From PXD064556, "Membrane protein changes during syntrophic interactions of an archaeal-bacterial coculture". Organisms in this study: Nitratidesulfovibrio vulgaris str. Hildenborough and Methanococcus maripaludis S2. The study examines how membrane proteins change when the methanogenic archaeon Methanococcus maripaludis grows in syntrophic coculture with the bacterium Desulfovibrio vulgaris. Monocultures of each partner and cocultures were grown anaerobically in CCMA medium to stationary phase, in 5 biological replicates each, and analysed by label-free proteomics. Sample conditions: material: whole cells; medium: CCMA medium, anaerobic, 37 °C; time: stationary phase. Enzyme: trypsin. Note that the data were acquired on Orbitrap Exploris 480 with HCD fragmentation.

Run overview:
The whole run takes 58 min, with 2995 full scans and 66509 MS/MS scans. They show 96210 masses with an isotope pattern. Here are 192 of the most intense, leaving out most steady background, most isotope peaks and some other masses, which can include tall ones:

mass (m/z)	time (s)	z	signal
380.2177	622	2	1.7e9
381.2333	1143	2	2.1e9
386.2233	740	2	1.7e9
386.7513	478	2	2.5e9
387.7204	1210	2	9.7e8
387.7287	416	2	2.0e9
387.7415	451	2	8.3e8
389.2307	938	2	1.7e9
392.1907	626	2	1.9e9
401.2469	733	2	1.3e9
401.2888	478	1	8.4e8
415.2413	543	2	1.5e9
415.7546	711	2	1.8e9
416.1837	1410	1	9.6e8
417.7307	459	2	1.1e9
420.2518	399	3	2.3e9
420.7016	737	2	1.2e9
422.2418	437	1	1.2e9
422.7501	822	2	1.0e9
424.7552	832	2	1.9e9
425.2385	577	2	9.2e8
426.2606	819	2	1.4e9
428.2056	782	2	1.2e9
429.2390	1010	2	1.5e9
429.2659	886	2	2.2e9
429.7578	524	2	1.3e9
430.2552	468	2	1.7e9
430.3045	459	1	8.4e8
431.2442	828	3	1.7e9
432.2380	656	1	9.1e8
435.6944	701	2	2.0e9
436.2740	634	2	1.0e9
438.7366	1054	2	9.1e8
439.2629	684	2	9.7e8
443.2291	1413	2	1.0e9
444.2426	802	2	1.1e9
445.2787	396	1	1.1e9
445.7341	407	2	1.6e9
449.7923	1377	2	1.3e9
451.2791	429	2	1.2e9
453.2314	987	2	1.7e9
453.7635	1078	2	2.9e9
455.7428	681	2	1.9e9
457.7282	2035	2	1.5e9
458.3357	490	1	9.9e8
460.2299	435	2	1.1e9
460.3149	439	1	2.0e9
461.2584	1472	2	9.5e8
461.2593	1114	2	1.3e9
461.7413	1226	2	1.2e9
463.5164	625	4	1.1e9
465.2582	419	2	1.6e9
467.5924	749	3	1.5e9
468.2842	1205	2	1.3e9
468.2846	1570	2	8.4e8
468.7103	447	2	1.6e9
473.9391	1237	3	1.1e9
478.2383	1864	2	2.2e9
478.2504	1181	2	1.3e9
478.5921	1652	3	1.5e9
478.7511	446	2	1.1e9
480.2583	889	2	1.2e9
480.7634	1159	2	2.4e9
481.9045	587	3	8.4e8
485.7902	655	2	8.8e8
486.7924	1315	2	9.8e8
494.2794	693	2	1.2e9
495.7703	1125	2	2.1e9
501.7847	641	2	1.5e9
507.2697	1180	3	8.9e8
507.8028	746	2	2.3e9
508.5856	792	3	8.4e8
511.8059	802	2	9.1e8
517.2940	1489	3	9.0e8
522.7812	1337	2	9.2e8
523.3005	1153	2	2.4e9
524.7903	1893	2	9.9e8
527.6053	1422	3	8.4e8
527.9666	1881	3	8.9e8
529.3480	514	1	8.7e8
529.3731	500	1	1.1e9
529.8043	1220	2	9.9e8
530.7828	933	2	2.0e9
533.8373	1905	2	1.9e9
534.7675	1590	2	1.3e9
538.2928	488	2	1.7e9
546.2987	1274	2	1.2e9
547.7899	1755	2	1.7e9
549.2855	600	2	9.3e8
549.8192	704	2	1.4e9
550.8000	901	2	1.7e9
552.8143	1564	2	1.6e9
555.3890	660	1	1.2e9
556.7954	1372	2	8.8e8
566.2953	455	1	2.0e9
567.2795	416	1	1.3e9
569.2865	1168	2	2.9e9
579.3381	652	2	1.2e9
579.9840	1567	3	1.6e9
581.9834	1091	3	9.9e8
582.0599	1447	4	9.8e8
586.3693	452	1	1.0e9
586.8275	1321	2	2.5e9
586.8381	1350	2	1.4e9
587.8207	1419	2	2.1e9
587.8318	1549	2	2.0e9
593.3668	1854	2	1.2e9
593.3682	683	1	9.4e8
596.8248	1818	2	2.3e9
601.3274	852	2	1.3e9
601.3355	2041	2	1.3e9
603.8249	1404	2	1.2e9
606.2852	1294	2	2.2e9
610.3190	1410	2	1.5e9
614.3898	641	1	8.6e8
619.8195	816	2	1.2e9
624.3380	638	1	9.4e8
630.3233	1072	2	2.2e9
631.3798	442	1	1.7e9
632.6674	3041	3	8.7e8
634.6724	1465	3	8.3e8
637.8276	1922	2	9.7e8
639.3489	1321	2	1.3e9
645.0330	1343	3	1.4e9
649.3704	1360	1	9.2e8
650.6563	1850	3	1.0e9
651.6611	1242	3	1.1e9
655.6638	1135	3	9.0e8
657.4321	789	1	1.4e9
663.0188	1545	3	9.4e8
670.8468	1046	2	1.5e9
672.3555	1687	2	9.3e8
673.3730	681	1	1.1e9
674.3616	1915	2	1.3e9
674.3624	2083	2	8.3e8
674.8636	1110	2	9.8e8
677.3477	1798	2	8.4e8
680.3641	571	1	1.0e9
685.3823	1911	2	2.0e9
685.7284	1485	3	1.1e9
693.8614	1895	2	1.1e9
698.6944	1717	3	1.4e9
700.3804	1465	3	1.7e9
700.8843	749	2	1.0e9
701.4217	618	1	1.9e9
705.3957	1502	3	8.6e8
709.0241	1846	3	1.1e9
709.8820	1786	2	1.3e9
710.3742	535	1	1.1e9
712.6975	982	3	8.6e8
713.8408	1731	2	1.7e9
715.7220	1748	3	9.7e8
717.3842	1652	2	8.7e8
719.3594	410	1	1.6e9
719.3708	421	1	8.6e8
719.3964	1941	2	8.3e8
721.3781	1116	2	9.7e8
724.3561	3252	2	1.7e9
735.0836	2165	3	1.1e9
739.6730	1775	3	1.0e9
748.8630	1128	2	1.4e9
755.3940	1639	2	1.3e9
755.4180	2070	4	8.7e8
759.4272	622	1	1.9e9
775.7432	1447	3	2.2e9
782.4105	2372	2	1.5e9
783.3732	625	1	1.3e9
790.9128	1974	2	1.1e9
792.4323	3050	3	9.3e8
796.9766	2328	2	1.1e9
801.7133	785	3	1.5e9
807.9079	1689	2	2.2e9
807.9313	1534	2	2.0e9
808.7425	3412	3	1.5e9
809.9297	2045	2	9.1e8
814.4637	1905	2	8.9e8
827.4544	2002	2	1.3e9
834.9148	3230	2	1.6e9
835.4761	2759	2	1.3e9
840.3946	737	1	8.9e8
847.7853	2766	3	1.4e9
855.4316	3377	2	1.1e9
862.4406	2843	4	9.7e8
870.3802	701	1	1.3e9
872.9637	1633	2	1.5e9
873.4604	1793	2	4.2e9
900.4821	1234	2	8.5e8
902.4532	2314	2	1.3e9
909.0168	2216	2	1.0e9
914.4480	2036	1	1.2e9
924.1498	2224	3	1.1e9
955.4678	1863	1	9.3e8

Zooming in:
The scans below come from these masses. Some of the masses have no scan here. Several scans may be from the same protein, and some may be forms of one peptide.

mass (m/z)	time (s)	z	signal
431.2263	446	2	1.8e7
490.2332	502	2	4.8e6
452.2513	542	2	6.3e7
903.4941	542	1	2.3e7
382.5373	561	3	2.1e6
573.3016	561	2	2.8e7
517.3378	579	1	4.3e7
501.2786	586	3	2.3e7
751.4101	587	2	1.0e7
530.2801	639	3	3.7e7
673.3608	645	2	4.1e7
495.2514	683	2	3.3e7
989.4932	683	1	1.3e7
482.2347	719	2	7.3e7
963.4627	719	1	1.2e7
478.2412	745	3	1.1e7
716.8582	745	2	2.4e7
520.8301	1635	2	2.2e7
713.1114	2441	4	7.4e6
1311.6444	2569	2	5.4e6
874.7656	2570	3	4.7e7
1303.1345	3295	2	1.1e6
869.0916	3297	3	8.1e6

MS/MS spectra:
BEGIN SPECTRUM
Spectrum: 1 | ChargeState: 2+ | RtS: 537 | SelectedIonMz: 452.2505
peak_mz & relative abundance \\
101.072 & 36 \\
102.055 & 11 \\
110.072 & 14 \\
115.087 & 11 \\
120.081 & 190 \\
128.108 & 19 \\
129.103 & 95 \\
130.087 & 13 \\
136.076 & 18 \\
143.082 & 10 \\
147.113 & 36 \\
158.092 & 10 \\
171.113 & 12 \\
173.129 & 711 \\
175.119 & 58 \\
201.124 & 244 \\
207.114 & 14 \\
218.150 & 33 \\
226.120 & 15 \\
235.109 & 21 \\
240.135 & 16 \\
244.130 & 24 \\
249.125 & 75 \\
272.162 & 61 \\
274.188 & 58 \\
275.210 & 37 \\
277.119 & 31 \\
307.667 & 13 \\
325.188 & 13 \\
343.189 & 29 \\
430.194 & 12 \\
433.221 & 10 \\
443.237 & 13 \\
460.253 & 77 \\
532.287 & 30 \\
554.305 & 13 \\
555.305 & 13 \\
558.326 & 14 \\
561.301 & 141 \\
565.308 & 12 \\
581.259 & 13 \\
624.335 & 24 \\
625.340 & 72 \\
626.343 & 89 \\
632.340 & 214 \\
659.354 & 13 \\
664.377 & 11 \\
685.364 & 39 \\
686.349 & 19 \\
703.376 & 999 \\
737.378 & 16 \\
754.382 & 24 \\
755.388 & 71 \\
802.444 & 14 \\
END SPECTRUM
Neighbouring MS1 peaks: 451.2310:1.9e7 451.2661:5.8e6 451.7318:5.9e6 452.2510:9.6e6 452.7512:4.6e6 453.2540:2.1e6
Interpretation: TVAATGEVR (99%)
What each peak is:
  703.376 y7
  173.129 a2
  201.124 b2
  632.340 y6
  561.301 y5
  460.253 y4
  272.162 b3
  274.188 y2
  175.119 y1
  685.364 y7-H2O
  343.189 y7-H2O^2
  244.130 internal AAT
  686.349 y7-NH3
  226.120 internal AAT-H2O
  802.444 y8
  325.188 b4-H2O
  307.667 y6-H2O^2
  171.113 internal VA
  102.055 immonium E
  115.087 internal AA-CO
  143.082 internal AA
  158.092 y1-NH3

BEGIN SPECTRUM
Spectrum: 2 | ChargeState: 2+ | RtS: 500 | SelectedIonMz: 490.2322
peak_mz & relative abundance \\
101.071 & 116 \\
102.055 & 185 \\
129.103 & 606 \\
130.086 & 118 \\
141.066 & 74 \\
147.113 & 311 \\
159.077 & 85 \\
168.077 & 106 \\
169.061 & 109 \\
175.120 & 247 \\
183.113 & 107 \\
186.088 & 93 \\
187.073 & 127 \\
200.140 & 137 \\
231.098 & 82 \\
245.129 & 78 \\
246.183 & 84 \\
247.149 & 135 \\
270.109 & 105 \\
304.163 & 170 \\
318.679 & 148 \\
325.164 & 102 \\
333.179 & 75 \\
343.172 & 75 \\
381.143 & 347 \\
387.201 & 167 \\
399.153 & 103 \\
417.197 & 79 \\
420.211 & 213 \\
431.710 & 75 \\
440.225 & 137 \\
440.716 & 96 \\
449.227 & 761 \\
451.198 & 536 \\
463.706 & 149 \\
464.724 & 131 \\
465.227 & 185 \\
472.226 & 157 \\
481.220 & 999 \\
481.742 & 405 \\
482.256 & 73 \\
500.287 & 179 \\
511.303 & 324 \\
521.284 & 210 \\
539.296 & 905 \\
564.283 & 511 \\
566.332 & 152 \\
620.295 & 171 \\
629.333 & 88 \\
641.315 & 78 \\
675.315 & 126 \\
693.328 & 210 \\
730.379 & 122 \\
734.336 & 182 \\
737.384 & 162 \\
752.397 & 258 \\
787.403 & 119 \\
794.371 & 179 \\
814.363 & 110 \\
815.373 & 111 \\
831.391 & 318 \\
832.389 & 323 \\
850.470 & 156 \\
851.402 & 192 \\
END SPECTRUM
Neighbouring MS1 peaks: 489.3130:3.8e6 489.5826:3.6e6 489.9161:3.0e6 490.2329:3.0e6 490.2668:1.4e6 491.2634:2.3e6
Interpretation: QGTEIM(ox)ER (99%)
What each peak is:
  451.198 y3
  564.283 y4
  175.120 y1
  693.328 y5
  851.402 y7
  102.055 immonium E
  794.371 y6
  500.287 y4-CH4SO
  304.163 y2
  387.201 y3-CH4SO
  675.315 y5-H2O
  730.379 y6-CH4SO
  787.403 y7-CH4SO
  101.071 a1
  169.061 b2-NH3
  168.077 b2-H2O
  270.109 b3-NH3
  399.153 b4-NH3
  186.088 b2
  417.197 y7-H2O^2
Looks chimeric with: EGRPVPPNAESGEK, charge 3, m/z 489.58; its peaks: y1 147.113, b2 187.073, y3 333.179, b3 343.172, y4 420.211, b4 440.225, b5 539.296, y6 620.295, y7 734.336, y8 831.391

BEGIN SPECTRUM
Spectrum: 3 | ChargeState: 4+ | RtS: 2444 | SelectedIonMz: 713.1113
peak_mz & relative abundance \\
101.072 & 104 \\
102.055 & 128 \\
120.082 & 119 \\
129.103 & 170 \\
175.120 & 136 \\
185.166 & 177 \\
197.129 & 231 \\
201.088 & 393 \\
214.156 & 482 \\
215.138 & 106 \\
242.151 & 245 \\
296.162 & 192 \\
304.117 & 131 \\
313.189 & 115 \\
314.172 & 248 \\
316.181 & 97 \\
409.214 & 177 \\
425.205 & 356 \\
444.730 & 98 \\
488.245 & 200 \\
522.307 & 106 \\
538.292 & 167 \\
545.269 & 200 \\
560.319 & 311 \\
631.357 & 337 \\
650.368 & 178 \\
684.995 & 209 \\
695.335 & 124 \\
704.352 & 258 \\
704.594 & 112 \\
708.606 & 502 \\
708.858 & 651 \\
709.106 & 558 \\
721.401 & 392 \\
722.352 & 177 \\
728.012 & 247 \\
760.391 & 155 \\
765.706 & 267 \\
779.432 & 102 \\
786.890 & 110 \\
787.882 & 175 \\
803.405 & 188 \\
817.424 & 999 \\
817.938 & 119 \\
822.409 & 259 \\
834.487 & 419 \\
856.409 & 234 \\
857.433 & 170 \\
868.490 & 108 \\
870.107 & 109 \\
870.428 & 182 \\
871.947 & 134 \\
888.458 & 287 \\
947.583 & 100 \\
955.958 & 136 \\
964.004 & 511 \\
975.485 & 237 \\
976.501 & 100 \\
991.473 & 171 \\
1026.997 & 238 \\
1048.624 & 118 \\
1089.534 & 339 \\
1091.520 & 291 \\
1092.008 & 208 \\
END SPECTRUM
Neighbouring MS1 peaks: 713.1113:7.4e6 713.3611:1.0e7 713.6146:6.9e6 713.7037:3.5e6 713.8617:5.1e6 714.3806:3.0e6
Interpretation: QLAELLEAAAQHADEAVNSAGEAGEKAR (99%)
What each peak is:
  817.424 y8
  708.858 precursor-NH3^4
  709.106 precursor-NH3^4 13C
  708.606 precursor-H2O^4
  214.156 a2
  201.088 internal AE
  425.205 b4-NH3
  1089.534 y11
  631.357 y6
  560.319 y5
  1091.520 y22^2
  888.458 y9
  765.706 y23^3
  822.409 b16-H2O^2
  314.172 internal LAE
  728.012 y22^3
  242.151 b2
  1026.997 y21^2
  975.485 y10
  856.409 y17^2
  684.995 y21^3
  545.269 y11^2
  488.245 y10^2
  296.162 b3-NH3
  803.405 y24^3
  409.214 y8^2
  787.882 y16^2
  991.473 y20^2
  538.292 b5-NH3
  760.391 y7
  175.120 y1
  955.958 y19^2
  871.947 b17-H2O^2
  102.055 immonium E
  313.189 b3
  786.890 b15-H2O^2
  870.107 y26^3
  868.490 b8
  101.072 a1
  779.432 b7-H2O
  444.730 y9^2
  316.181 y6^2
Looks chimeric with: TSDIAGDGTTTATILAQAIYR, charge 3, m/z 713.70; its peaks: b3 304.117, y4 522.307, y5 650.368, y6 721.401, y7 834.487, y9 1048.624

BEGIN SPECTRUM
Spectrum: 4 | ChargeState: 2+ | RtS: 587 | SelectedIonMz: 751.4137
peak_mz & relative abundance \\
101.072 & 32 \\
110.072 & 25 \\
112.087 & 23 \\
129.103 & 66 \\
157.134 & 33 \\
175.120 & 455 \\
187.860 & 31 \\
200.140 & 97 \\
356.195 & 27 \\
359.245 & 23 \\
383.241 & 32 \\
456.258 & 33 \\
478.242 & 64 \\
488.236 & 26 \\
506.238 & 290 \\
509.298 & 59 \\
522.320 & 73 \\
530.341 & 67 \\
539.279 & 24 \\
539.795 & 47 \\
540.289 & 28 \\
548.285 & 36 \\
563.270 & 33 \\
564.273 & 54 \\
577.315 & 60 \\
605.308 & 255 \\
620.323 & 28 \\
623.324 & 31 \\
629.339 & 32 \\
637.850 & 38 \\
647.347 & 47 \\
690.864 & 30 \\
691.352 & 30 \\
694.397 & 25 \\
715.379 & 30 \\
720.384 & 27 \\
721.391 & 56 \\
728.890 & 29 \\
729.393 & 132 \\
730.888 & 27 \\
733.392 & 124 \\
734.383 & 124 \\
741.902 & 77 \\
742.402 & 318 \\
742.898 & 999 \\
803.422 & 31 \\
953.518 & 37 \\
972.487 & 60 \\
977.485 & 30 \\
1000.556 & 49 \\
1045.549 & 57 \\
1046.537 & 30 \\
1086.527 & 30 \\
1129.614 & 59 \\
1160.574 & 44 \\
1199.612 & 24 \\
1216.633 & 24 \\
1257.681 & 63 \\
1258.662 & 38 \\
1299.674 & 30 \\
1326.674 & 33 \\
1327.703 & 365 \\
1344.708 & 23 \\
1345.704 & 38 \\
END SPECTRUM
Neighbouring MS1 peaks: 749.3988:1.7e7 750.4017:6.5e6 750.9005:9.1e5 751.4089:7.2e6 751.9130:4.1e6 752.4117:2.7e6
Interpretation: NIQETTRENLKR (99%)
What each peak is:
  742.898 precursor-NH3^2
  175.120 y1
  1327.703 b11
  742.402 precursor-H2O^2
  200.140 a2
  530.341 y4
  1257.681 y10-NH3
  972.487 b8
  1129.614 y9-NH3
  509.298 y8^2
  1000.556 y8-NH3
  637.850 y10^2
  629.339 y10-NH3^2
  101.072 immonium Q
  1086.527 b9
  356.195 b3
  694.397 y11^2
  1199.612 b10
  112.087 immonium R-NH3

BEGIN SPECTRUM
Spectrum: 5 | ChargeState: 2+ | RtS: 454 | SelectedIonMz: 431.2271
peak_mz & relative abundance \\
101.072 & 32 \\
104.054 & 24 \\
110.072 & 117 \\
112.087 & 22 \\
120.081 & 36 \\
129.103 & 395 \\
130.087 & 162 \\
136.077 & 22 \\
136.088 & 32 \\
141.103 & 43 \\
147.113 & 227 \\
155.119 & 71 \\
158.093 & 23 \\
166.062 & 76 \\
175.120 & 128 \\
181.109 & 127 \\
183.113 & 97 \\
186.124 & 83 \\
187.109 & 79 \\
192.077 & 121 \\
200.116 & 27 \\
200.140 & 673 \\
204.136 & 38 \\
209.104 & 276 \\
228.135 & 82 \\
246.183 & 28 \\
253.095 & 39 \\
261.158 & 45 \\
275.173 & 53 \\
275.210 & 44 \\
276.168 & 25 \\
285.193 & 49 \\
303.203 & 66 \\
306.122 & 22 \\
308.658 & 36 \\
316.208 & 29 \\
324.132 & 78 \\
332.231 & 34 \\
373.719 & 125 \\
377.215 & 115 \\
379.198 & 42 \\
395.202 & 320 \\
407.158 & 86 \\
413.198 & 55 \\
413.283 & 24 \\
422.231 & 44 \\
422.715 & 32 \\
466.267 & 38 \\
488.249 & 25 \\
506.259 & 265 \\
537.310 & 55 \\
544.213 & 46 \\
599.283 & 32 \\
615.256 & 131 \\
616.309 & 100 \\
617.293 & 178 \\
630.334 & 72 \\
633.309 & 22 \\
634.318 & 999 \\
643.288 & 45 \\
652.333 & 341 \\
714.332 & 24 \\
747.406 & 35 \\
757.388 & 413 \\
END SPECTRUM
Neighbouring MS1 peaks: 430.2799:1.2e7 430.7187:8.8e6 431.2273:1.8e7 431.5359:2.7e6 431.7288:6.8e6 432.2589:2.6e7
Interpretation: NIQETTR (99%)
What each peak is:
  634.318 y5
  200.140 a2
  506.259 y4
  617.293 y5-NH3
  175.120 y1
  377.215 y3
  616.309 y5-H2O
  228.135 b2
  308.658 y5-H2O^2
  747.406 y6
  101.072 immonium Q
  422.715 precursor-NH3^2
  276.168 y2
  488.249 y4-H2O
  158.093 y1-NH3
  112.087 immonium R-NH3

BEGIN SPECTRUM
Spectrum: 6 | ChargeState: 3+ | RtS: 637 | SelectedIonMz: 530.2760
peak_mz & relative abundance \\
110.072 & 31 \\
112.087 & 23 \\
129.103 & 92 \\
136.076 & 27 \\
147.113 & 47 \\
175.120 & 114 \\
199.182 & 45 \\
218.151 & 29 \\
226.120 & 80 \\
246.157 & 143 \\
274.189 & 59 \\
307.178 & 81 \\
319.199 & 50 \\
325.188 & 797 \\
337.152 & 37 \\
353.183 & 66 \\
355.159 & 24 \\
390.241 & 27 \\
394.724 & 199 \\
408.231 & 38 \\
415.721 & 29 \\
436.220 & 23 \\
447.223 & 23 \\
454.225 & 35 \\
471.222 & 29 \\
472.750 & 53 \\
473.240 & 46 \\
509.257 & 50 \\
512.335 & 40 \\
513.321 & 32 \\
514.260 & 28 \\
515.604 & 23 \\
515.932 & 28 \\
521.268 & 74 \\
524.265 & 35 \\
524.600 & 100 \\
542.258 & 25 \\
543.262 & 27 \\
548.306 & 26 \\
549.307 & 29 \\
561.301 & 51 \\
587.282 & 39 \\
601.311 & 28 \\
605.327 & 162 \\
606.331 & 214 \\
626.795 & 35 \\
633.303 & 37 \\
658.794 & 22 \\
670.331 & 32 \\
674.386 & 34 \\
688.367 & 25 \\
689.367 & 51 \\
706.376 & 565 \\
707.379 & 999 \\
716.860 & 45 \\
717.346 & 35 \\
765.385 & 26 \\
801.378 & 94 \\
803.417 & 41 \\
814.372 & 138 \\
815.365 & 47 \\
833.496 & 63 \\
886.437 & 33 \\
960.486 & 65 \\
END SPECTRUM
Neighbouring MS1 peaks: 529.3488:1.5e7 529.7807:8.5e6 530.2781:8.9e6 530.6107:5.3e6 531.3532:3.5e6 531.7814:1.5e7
Interpretation: RTEEAVDAVREGTR (90%)
What each peak is:
  394.724 y7^2
  175.120 y1
  524.600 precursor-NH3^3
  801.378 b7
  716.860 y13^2
  587.282 b5
  886.437 y8-NH3
  601.311 y5-NH3
  112.087 immonium R-NH3

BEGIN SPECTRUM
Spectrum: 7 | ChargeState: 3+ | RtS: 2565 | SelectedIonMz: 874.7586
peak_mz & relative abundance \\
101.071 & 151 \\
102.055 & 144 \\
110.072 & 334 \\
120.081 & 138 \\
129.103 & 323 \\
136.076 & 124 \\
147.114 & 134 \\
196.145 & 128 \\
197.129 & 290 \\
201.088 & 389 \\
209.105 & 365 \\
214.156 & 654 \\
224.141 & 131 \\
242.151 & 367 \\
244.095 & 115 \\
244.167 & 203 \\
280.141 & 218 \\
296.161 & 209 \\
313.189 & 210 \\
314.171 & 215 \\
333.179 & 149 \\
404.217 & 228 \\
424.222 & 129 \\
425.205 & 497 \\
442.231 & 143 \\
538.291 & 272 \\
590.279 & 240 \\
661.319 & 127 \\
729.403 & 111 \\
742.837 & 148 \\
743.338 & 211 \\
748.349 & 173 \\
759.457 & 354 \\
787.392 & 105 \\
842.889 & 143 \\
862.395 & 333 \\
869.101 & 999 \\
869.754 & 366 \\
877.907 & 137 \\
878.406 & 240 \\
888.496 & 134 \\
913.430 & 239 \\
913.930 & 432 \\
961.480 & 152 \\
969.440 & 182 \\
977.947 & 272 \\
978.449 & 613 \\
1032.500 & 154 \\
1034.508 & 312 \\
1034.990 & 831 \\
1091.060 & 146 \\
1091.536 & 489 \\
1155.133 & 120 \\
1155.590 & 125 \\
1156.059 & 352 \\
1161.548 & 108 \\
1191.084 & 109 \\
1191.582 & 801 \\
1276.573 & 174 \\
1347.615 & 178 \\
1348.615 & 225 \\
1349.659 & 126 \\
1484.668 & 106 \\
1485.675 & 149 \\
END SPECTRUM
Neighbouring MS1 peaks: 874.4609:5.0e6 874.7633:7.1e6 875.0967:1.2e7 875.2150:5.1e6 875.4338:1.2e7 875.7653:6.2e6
Relative to scan 3, the neutral mass is about 227.16 Da lighter. Shared peaks include scan 3's b2 and b3. Moved by the same mass, divided by the ion's charge: scan 3's y17^2 to 742.837 (y15^2 here), y20^2 to 877.907 (y18^2 here), y21^2 to 913.430 (y19^2 here), y22^2 to 977.947 (y20^2 here).
Interpretation: QLAELLEAAAQHADEAVNSAGEAGEK (90%)
What each peak is:
  214.156 a2
  978.449 y20^2 13C
  425.205 b4-NH3
  913.930 y19^2 13C
  201.088 internal AE
  242.151 b2
  209.105 internal HA
  110.072 immonium H
  862.395 y9
  129.103 y1-H2O
  538.291 b5-NH3
  977.947 y20^2
  590.279 y6
  878.406 y18^2 13C
  913.430 y19^2
  404.217 y4
  1348.615 y14 13C
  314.171 internal LAE
  743.338 y15^2 13C
  313.189 b3
  296.161 b3-NH3
  969.440 y20-NH3^2
  1347.615 y14
  1276.573 y13
  748.349 y8
  1032.500 y11
  101.071 a1
  1485.675 y15 13C
  333.179 y3
  742.837 y15^2
  102.055 immonium E
  442.231 b4
  877.907 y18^2
  147.114 y1
  224.141 b2-H2O
  424.222 b4-H2O
  661.319 y7
  1161.548 y12
  1484.668 y15

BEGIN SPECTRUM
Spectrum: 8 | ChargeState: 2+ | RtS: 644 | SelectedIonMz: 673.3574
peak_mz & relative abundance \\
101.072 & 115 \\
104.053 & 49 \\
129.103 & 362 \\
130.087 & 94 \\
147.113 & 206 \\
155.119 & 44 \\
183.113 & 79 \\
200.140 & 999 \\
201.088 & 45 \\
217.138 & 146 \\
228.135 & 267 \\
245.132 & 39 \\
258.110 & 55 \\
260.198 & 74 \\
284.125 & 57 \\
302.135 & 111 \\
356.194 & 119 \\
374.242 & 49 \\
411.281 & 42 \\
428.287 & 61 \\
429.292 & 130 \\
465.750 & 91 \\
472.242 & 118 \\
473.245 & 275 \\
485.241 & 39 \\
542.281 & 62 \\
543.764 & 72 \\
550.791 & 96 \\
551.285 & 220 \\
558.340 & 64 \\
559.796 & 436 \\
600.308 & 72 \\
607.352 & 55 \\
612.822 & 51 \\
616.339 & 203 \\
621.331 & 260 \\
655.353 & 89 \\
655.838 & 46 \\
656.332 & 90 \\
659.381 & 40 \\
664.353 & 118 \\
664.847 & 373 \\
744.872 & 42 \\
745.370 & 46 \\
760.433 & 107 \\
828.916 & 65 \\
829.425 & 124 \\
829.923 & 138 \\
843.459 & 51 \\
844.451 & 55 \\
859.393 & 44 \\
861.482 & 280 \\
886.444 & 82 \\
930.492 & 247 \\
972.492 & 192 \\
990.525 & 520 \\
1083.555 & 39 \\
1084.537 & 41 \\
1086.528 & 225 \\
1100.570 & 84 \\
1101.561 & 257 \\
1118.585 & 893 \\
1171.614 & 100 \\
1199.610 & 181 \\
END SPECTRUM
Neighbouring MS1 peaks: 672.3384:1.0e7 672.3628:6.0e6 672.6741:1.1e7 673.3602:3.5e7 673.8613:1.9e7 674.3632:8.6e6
Compared with scan 4, this peptide measures about 156.11 Da lighter. Shared peaks include scan 4's b3, b9 and b10. Moved by the same mass, divided by the ion's charge: that scan's y10^2 to 559.796 (y9^2 here), y11^2 to 616.339 (y10^2 here).
Interpretation: NIQETTRENLK (90%)
What each peak is:
  200.140 a2
  1118.585 y9
  990.525 y8
  559.796 y9^2
  664.847 precursor-NH3^2
  129.103 y1-H2O
  861.482 y7
  228.135 b2
  1101.561 y9-NH3
  1086.528 b9
  551.285 y9-NH3^2
  147.113 y1
  616.339 y10^2
  1199.610 b10
  356.194 b3
  472.242 internal IQET
  664.353 precursor-H2O^2
  101.072 immonium Q
  760.433 y6
  1171.614 a10
  550.791 y9-H2O^2
  130.087 y1-NH3
  1100.570 y9-H2O
  260.198 y2
  600.308 b10^2
  543.764 b9^2
  844.451 y7-NH3
  258.110 internal QE
  374.242 y3
  659.381 y5
  485.241 b4

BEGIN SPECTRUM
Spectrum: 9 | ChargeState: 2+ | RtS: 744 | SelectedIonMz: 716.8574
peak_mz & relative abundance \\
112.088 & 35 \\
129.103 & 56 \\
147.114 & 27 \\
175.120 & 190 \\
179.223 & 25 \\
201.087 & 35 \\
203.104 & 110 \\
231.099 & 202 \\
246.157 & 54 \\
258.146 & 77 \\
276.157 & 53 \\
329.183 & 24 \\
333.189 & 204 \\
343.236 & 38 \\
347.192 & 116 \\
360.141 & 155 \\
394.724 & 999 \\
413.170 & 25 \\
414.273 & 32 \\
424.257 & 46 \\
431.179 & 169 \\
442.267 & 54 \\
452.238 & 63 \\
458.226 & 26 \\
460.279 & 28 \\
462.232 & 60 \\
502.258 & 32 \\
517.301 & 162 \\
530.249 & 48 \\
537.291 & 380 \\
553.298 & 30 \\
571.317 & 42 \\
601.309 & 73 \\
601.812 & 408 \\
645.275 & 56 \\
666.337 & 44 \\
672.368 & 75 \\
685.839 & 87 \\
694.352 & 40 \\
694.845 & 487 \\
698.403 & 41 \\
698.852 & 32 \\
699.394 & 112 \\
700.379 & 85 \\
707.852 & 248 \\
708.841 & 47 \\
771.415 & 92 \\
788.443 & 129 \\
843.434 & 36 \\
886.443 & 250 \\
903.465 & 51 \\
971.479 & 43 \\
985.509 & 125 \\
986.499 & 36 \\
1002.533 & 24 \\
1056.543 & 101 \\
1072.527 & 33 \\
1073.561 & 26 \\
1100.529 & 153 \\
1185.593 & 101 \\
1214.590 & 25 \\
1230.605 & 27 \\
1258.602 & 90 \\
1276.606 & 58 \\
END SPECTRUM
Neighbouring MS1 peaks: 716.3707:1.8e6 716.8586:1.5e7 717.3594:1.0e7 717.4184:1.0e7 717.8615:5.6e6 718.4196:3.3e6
Compared with scan 6, this peptide measures about 156.11 Da lighter. Recurring here: that scan's y1 and y7^2. Shifted by that mass: that scan's b5 to 431.179 (b4 here), b7 to 645.275 (b6 here).
Interpretation: TEEAVDAVREGTR (99%)
What each peak is:
  394.724 y7^2
  601.812 y11^2
  537.291 y10^2
  886.443 y8-NH3
  707.852 precursor-H2O^2
  333.189 y3
  231.099 b2
  175.120 y1
  431.179 b4
  360.141 b3
  1100.529 b10
  788.443 y7
  985.509 y9-NH3
  699.394 y6-H2O
  203.104 a2
  1185.593 y11-NH3
  1056.543 y10-NH3
  771.415 y7-NH3
  1258.602 b12
  700.379 y6-NH3
  601.309 y5-NH3
  452.238 y8^2
  462.232 y4
  645.275 b6
  903.465 y8
  530.249 b5
  666.337 y12^2
  971.479 b9
  201.087 internal EA
  112.088 immonium R-NH3
  1072.527 a10
  1230.605 a12
  413.170 b4-H2O
  1002.533 y9

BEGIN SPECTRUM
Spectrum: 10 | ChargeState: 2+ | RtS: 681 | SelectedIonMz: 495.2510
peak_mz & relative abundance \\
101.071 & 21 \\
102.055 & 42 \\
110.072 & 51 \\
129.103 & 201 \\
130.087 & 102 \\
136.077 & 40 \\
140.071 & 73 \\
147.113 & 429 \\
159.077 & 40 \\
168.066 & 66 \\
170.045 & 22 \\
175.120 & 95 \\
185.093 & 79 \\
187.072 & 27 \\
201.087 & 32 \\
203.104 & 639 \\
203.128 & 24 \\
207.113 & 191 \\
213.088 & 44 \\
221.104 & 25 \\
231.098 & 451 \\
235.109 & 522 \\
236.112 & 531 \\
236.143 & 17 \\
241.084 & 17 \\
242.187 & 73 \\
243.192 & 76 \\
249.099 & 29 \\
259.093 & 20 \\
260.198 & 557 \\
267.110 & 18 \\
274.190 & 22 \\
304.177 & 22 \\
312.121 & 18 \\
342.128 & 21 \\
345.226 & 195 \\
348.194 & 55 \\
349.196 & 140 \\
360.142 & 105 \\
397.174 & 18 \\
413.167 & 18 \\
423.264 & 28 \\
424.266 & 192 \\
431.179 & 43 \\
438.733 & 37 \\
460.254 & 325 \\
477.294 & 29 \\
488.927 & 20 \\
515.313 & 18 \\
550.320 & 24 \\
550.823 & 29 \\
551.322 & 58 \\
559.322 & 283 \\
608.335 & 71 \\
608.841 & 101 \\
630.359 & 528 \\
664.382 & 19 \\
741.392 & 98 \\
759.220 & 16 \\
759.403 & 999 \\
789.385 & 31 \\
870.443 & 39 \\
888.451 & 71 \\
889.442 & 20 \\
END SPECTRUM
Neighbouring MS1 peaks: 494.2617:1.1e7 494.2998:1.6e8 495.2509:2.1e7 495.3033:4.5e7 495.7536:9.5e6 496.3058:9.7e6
Relative to scan 9, the neutral mass is about 443.21 Da lighter. Shared peaks include scan 9's b2, b3, b4 and y1. Shifted by that mass: scan 9's y7 to 345.226 (y3 here), y8 to 460.254 (y4 here), y9 to 559.322 (y5 here).
Interpretation: TEEAVDAVR (99%)
What each peak is:
  759.403 y7
  203.104 a2
  630.359 y6
  231.098 b2
  460.254 y4
  559.322 y5
  345.226 y3
  360.142 b3
  741.392 y7-H2O
  175.120 y1
  888.451 y8
  213.088 b2-H2O
  431.179 b4
  102.055 immonium E
  159.077 internal DA-CO
  870.443 y8-H2O
  201.087 internal EA
  187.072 internal DA
  274.190 y2
  342.128 b3-H2O
  259.093 internal EE
  413.167 b4-H2O
  241.084 internal EE-H2O

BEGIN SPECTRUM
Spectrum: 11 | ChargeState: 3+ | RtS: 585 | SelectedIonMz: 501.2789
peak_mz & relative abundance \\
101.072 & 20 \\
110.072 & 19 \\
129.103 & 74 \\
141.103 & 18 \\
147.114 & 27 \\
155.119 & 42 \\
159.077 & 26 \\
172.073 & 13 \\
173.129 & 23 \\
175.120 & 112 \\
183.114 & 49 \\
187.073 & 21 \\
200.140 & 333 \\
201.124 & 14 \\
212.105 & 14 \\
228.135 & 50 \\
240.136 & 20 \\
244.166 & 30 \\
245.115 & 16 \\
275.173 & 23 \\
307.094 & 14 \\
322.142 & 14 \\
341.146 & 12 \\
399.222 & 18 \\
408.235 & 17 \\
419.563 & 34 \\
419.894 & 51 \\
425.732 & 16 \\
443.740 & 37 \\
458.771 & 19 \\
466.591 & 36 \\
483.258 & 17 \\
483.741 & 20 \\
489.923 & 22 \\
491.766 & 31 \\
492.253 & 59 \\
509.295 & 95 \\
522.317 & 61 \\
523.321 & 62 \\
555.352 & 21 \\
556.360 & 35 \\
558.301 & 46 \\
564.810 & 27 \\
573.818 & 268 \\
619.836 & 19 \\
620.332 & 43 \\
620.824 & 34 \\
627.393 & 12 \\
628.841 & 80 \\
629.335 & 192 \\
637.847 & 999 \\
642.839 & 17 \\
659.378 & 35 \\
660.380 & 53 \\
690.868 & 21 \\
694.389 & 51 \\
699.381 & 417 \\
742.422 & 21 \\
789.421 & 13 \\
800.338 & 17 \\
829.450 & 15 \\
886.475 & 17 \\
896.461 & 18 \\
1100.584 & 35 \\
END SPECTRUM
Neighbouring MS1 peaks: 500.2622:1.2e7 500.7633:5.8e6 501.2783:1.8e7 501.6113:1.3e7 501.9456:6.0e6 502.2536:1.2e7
Same neutral mass as scan 4, in a different charge state and at about the same time. Shared peaks include scan 4's y1, y8^2, y10^2 and y11^2.
Interpretation: NIQETTRENLKR (99%)
What each peak is:
  637.847 y10^2
  200.140 a2
  573.818 y9^2
  629.335 y10-NH3^2
  175.120 y1
  509.295 y8^2
  628.841 y10-H2O^2
  694.389 y11^2
  228.135 b2
  564.810 y9-H2O^2
  101.072 immonium Q
  458.771 y7^2

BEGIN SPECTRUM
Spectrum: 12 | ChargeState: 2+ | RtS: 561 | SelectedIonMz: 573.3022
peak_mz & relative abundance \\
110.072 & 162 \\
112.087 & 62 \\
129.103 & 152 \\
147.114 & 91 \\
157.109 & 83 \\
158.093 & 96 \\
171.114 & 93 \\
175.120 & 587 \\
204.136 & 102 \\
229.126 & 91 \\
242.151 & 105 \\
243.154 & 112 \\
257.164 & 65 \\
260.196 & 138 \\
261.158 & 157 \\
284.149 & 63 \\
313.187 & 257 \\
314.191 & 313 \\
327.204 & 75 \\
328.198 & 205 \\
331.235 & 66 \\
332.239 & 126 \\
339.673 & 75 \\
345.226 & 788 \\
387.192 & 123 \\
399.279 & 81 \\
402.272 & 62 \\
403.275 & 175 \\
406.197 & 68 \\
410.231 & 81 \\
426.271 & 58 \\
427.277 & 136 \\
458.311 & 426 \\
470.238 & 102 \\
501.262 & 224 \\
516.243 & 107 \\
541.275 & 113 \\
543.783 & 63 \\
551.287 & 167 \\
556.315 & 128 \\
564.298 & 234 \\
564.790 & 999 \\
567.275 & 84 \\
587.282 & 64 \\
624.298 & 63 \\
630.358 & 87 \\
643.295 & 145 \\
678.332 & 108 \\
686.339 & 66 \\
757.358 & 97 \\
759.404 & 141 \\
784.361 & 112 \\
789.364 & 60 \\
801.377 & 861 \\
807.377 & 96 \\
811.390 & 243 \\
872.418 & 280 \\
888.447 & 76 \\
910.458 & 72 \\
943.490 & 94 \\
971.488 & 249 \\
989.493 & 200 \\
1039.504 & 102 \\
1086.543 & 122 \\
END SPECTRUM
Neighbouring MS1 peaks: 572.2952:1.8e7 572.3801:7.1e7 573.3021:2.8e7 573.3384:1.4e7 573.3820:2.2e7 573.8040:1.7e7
Relative to scan 10, the neutral mass is about 156.10 Da heavier. The peaks in common include that scan's y1, y3, y6, y7 and y8. Shifted by that mass: that scan's b3 to 516.243 (b4 here), b4 to 587.282 (b5 here).
Interpretation: RTEEAVDAVR (99%)
What each peak is:
  564.790 precursor-NH3^2
  801.377 b7
  345.226 y3
  175.120 y1
  872.418 b8
  971.488 b9
  564.298 precursor-H2O^2
  328.198 y3-NH3
  989.493 y9
  759.404 y7
  516.243 b4
  158.093 y1-NH3
  943.490 a9
  171.114 internal AV
  630.358 y6
  157.109 y1-H2O
  888.447 y8
  257.164 y2-NH3
  587.282 b5
  112.087 immonium R-NH3
Looks chimeric with: NWRGEPAVEHAHEGK, charge 3, m/z 572.95; its peaks: y1 147.114, y2 204.136, y4 470.238, y5 541.275, b5 643.295, y6 678.332, y7 807.377, b7 811.390, b8 910.458, b9 1039.504

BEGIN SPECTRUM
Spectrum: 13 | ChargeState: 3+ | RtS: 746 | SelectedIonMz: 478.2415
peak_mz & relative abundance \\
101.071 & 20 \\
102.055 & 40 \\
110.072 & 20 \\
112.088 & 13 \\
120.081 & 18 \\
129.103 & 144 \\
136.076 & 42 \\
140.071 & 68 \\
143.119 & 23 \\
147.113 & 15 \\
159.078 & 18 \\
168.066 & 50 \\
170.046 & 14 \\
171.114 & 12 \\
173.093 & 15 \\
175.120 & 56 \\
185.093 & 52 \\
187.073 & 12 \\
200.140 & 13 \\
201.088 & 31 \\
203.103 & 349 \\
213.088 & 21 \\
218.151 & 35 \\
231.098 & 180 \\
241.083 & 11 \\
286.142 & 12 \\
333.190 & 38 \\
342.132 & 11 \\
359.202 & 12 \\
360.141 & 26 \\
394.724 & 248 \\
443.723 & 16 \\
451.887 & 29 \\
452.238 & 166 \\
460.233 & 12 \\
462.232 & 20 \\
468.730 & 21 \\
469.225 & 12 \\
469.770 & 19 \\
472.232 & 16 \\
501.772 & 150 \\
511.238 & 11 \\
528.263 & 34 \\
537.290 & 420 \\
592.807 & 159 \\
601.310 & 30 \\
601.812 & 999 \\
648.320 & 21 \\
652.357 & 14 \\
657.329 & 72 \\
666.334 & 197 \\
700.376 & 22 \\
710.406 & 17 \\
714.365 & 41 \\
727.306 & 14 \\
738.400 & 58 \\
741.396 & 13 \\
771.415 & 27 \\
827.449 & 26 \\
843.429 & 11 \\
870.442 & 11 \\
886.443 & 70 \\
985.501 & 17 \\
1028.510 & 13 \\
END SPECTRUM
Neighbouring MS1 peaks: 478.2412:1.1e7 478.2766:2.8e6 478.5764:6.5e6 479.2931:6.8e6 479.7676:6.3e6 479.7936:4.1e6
Same neutral mass as scan 9, in a different charge state and at about the same time. Shared peaks include that scan's y1, y3, y4, y7^2, y8^2, y10^2, y11^2 and y12^2.
Interpretation: TEEAVDAVREGTR (99%)
What each peak is:
  601.812 y11^2
  537.290 y10^2
  203.103 a2
  394.724 y7^2
  666.334 y12^2
  231.098 b2
  452.238 y8^2
  592.807 y11-H2O^2
  501.772 y9^2
  657.329 y12-H2O^2
  886.443 y8-NH3
  175.120 y1
  102.055 immonium E
  333.190 y3
  201.088 internal EA
  601.310 y5-NH3
  771.415 y7-NH3
  360.141 b3
  143.119 internal AV-CO
  700.376 y6-NH3
  213.088 b2-H2O
  462.232 y4
  159.078 internal GT
  985.501 y9-NH3
  443.723 y8-NH3^2
  472.232 precursor-H2O^3
  173.093 internal EA-CO
  112.088 immonium R-NH3
  286.142 internal AVD
  187.073 internal DA
  359.202 y6^2
  171.114 internal AV
  342.132 b3-H2O

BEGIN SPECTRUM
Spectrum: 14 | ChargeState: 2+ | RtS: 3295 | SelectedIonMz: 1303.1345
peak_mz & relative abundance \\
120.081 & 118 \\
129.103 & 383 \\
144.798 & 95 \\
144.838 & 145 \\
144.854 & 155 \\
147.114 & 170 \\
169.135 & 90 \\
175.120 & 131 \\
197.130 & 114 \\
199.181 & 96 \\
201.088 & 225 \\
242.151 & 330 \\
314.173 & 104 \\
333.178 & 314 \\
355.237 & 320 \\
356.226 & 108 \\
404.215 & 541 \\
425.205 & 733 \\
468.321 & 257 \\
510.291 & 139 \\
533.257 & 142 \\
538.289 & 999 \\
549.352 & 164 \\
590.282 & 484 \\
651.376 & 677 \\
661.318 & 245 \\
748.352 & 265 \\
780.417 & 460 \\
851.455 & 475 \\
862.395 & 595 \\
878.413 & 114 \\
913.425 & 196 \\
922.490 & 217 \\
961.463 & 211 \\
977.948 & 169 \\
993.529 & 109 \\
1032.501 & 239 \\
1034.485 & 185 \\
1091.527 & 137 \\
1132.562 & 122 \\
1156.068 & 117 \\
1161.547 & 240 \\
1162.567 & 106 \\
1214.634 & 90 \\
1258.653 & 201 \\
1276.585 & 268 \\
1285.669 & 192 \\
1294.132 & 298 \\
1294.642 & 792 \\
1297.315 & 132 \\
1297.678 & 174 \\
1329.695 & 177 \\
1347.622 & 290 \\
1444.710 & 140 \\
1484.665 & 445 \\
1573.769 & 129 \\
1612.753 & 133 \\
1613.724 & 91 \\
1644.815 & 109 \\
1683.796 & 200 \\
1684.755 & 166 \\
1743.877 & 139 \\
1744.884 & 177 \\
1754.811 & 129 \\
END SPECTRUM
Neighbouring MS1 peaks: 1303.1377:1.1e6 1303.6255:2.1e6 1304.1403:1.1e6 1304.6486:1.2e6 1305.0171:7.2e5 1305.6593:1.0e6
Against scan 7, the neutral mass is about 17.00 Da lighter. Recurring here: scan 7's y9, y11, y12, y13, y14, y15, y19^2 and y20^2.
Interpretation: (pyro)-QLAELLEAAAQHADEAVNSAGEAGEK (99%)
What each peak is:
  538.289 b5
  1294.642 precursor-H2O^2 13C
  425.205 b4
  651.376 b6
  862.395 y9
  404.215 y4
  590.282 y6
  851.455 b8
  780.417 b7
  1484.665 y15
  129.103 y1-H2O
  333.178 y3
  1294.132 precursor-H2O^2
  1347.622 y14
  1276.585 y13
  748.352 y8
  661.318 y7
  1161.547 y12
  1032.501 y11
  201.088 internal AE
  922.490 b9
  961.463 y10
  1258.653 b12
  913.425 y19^2
  1034.485 y21^2
  1329.695 b13
  1744.884 b17 13C
  147.114 y1
  977.948 y20^2
  533.257 y5
  1444.710 b14
  1743.877 b17
  510.291 a5
  1573.769 b15
  1754.811 y18
  197.130 a2
  1644.815 b16
  993.529 b10
  314.173 internal LAE

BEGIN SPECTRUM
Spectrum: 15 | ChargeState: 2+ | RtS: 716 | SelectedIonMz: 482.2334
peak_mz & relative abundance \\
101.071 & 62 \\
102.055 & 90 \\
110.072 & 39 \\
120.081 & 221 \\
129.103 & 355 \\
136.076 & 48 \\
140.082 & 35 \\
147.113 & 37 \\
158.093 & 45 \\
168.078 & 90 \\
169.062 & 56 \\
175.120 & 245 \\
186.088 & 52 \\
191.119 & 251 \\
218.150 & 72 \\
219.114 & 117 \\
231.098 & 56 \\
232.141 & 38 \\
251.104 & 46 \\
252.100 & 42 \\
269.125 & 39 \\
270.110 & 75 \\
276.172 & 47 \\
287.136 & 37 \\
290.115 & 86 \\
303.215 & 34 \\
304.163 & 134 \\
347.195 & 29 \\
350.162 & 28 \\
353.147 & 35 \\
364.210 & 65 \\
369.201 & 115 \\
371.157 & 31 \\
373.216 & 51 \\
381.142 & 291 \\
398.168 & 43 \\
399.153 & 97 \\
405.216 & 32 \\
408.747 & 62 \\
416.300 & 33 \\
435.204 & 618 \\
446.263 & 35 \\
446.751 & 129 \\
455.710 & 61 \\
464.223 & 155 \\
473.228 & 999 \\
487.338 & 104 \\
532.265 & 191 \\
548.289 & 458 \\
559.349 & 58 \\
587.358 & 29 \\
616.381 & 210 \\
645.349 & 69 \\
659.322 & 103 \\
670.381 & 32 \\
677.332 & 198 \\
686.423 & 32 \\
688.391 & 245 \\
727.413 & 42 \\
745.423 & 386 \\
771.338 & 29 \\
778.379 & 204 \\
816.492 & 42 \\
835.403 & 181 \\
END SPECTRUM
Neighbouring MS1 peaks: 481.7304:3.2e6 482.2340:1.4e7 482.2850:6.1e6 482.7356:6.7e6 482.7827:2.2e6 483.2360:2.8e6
Against scan 2, the neutral mass is about 16.00 Da lighter. Recurring here: scan 2's b2, y1 and y2. Shifted by that mass: that scan's y3 to 435.204, y4 to 548.289, y5 to 677.332, y6 to 778.379, y7 to 835.403.
Interpretation: QGTEIMER (99%)
What each peak is:
  473.228 precursor-H2O^2
  435.204 y3
  548.289 y4
  175.120 y1
  778.379 y6
  677.332 y5
  835.403 y7
  304.163 y2
  659.322 y5-H2O
  399.153 b4-NH3
  102.055 immonium E
  168.078 b2-H2O
  270.110 b3-NH3
  101.071 a1
  231.098 internal TE
  169.062 b2-NH3
  186.088 b2
  158.093 a2
  398.168 b4-H2O
  269.125 b3-H2O
  287.136 b3
  771.338 b7-H2O
Looks chimeric with: FKEIVEAK, charge 2, m/z 482.29; its peaks: y1 147.113, y2 218.150, b2 276.172, y3 347.195, b3 405.216, y4 446.263, y5 559.349, y6 688.391

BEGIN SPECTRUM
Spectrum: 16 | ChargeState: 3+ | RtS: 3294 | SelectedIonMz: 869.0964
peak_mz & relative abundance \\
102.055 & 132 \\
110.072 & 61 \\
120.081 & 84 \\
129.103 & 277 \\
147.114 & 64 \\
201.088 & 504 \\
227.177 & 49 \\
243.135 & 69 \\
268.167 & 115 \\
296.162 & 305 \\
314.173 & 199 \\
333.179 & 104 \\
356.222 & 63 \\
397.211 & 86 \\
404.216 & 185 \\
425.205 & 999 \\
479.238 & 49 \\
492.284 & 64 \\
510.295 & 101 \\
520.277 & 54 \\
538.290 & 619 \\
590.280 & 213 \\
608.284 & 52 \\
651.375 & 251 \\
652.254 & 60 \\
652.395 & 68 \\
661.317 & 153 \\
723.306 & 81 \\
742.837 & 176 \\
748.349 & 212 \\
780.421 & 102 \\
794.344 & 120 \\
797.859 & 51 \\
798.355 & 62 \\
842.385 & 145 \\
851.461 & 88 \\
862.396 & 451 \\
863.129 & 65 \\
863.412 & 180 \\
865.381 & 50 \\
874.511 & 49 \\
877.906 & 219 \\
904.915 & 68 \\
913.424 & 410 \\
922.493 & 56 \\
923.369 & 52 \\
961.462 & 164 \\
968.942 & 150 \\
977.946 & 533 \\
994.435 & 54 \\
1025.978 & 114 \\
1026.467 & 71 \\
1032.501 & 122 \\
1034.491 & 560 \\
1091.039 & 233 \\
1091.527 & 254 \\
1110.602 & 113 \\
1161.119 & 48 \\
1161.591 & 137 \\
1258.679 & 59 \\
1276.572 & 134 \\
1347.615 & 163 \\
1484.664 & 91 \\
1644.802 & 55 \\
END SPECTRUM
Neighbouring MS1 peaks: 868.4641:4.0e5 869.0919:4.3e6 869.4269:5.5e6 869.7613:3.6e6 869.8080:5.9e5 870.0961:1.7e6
The same neutral mass as scan 14, in a different charge state and at about the same time. Recurring here: scan 14's y10, y11, y13, y14, y15, y19^2, y20^2 and y21^2.
Interpretation: (pyro)-QLAELLEAAAQHADEAVNSAGEAGEK (90%)
What each peak is:
  425.205 b4
  538.290 b5
  1034.491 y21^2
  977.946 y20^2
  201.088 internal AE
  862.396 y9
  913.424 y19^2
  296.162 b3
  129.103 y1-H2O
  651.375 b6
  1091.039 y22^2
  877.906 y18^2
  590.280 y6
  748.349 y8
  314.173 internal LAE
  404.216 y4
  863.412 precursor-NH3^3
  742.837 y15^2
  961.462 y10
  1347.615 y14
  661.317 y7
  968.942 y20-H2O^2
  842.385 y17^2
  1276.572 y13
  102.055 immonium E
  1032.501 y11
  268.167 a3
  1025.978 y21-NH3^2
  333.179 y3
  780.421 b7
  510.295 a5
  1484.664 y15
  851.461 b8
  397.211 a4
  243.135 internal EL
  904.915 y19-NH3^2
  147.114 y1
  356.222 internal ELL
  798.355 y16-NH3^2
  110.072 immonium H
  922.493 b9
  1644.802 b16
  520.277 b5-H2O
  797.859 y16-H2O^2
  227.177 internal LL

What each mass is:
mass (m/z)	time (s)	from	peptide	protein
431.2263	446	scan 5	NIQETTR	Methyl-accepting chemotaxis protein (Q72AV6)
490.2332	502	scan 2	QGTEIM(ox)ER	Methyl-accepting chemotaxis protein (Q72AV6)
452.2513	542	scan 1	TVAATGEVR	Methyl-accepting chemotaxis protein (Q72AV6)
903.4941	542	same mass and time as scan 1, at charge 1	TVAATGEVR	Methyl-accepting chemotaxis protein (Q72AV6)
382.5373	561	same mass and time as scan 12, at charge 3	RTEEAVDAVR	Methyl-accepting chemotaxis protein (Q72AV6)
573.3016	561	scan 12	RTEEAVDAVR	Methyl-accepting chemotaxis protein (Q72AV6)
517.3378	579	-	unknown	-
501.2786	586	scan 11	NIQETTRENLKR	Methyl-accepting chemotaxis protein (Q72AV6)
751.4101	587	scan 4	NIQETTRENLKR	Methyl-accepting chemotaxis protein (Q72AV6)
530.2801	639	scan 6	RTEEAVDAVREGTR	Methyl-accepting chemotaxis protein (Q72AV6)
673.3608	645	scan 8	NIQETTRENLK	Methyl-accepting chemotaxis protein (Q72AV6)
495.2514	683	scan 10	TEEAVDAVR	Methyl-accepting chemotaxis protein (Q72AV6)
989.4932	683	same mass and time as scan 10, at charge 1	TEEAVDAVR	Methyl-accepting chemotaxis protein (Q72AV6)
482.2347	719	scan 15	QGTEIMER	Methyl-accepting chemotaxis protein (Q72AV6)
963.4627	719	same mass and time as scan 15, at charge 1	QGTEIMER	Methyl-accepting chemotaxis protein (Q72AV6)
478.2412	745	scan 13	TEEAVDAVREGTR	Methyl-accepting chemotaxis protein (Q72AV6)
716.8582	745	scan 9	TEEAVDAVREGTR	Methyl-accepting chemotaxis protein (Q72AV6)
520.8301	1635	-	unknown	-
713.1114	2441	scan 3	QLAELLEAAAQHADEAVNSAGEAGEKAR	Methyl-accepting chemotaxis protein (Q72AV6)
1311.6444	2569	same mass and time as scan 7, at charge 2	QLAELLEAAAQHADEAVNSAGEAGEK	Methyl-accepting chemotaxis protein (Q72AV6)
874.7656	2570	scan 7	QLAELLEAAAQHADEAVNSAGEAGEK	Methyl-accepting chemotaxis protein (Q72AV6)
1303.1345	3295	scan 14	(pyro)-QLAELLEAAAQHADEAVNSAGEAGEK	Methyl-accepting chemotaxis protein (Q72AV6)
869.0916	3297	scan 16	(pyro)-QLAELLEAAAQHADEAVNSAGEAGEK	Methyl-accepting chemotaxis protein (Q72AV6)

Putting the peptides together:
- Scans 1, 2, 3, 4, 5, 6, 7, 8, 9, 10, 11, 12, 13, 14, 15 and 16: 11 peptides of Methyl-accepting chemotaxis protein (DVU_1884, Q72AV6, Nitratidesulfovibrio vulgaris). These scans cover residues 566-601, 679-687 and 692-716 of its 800 residues.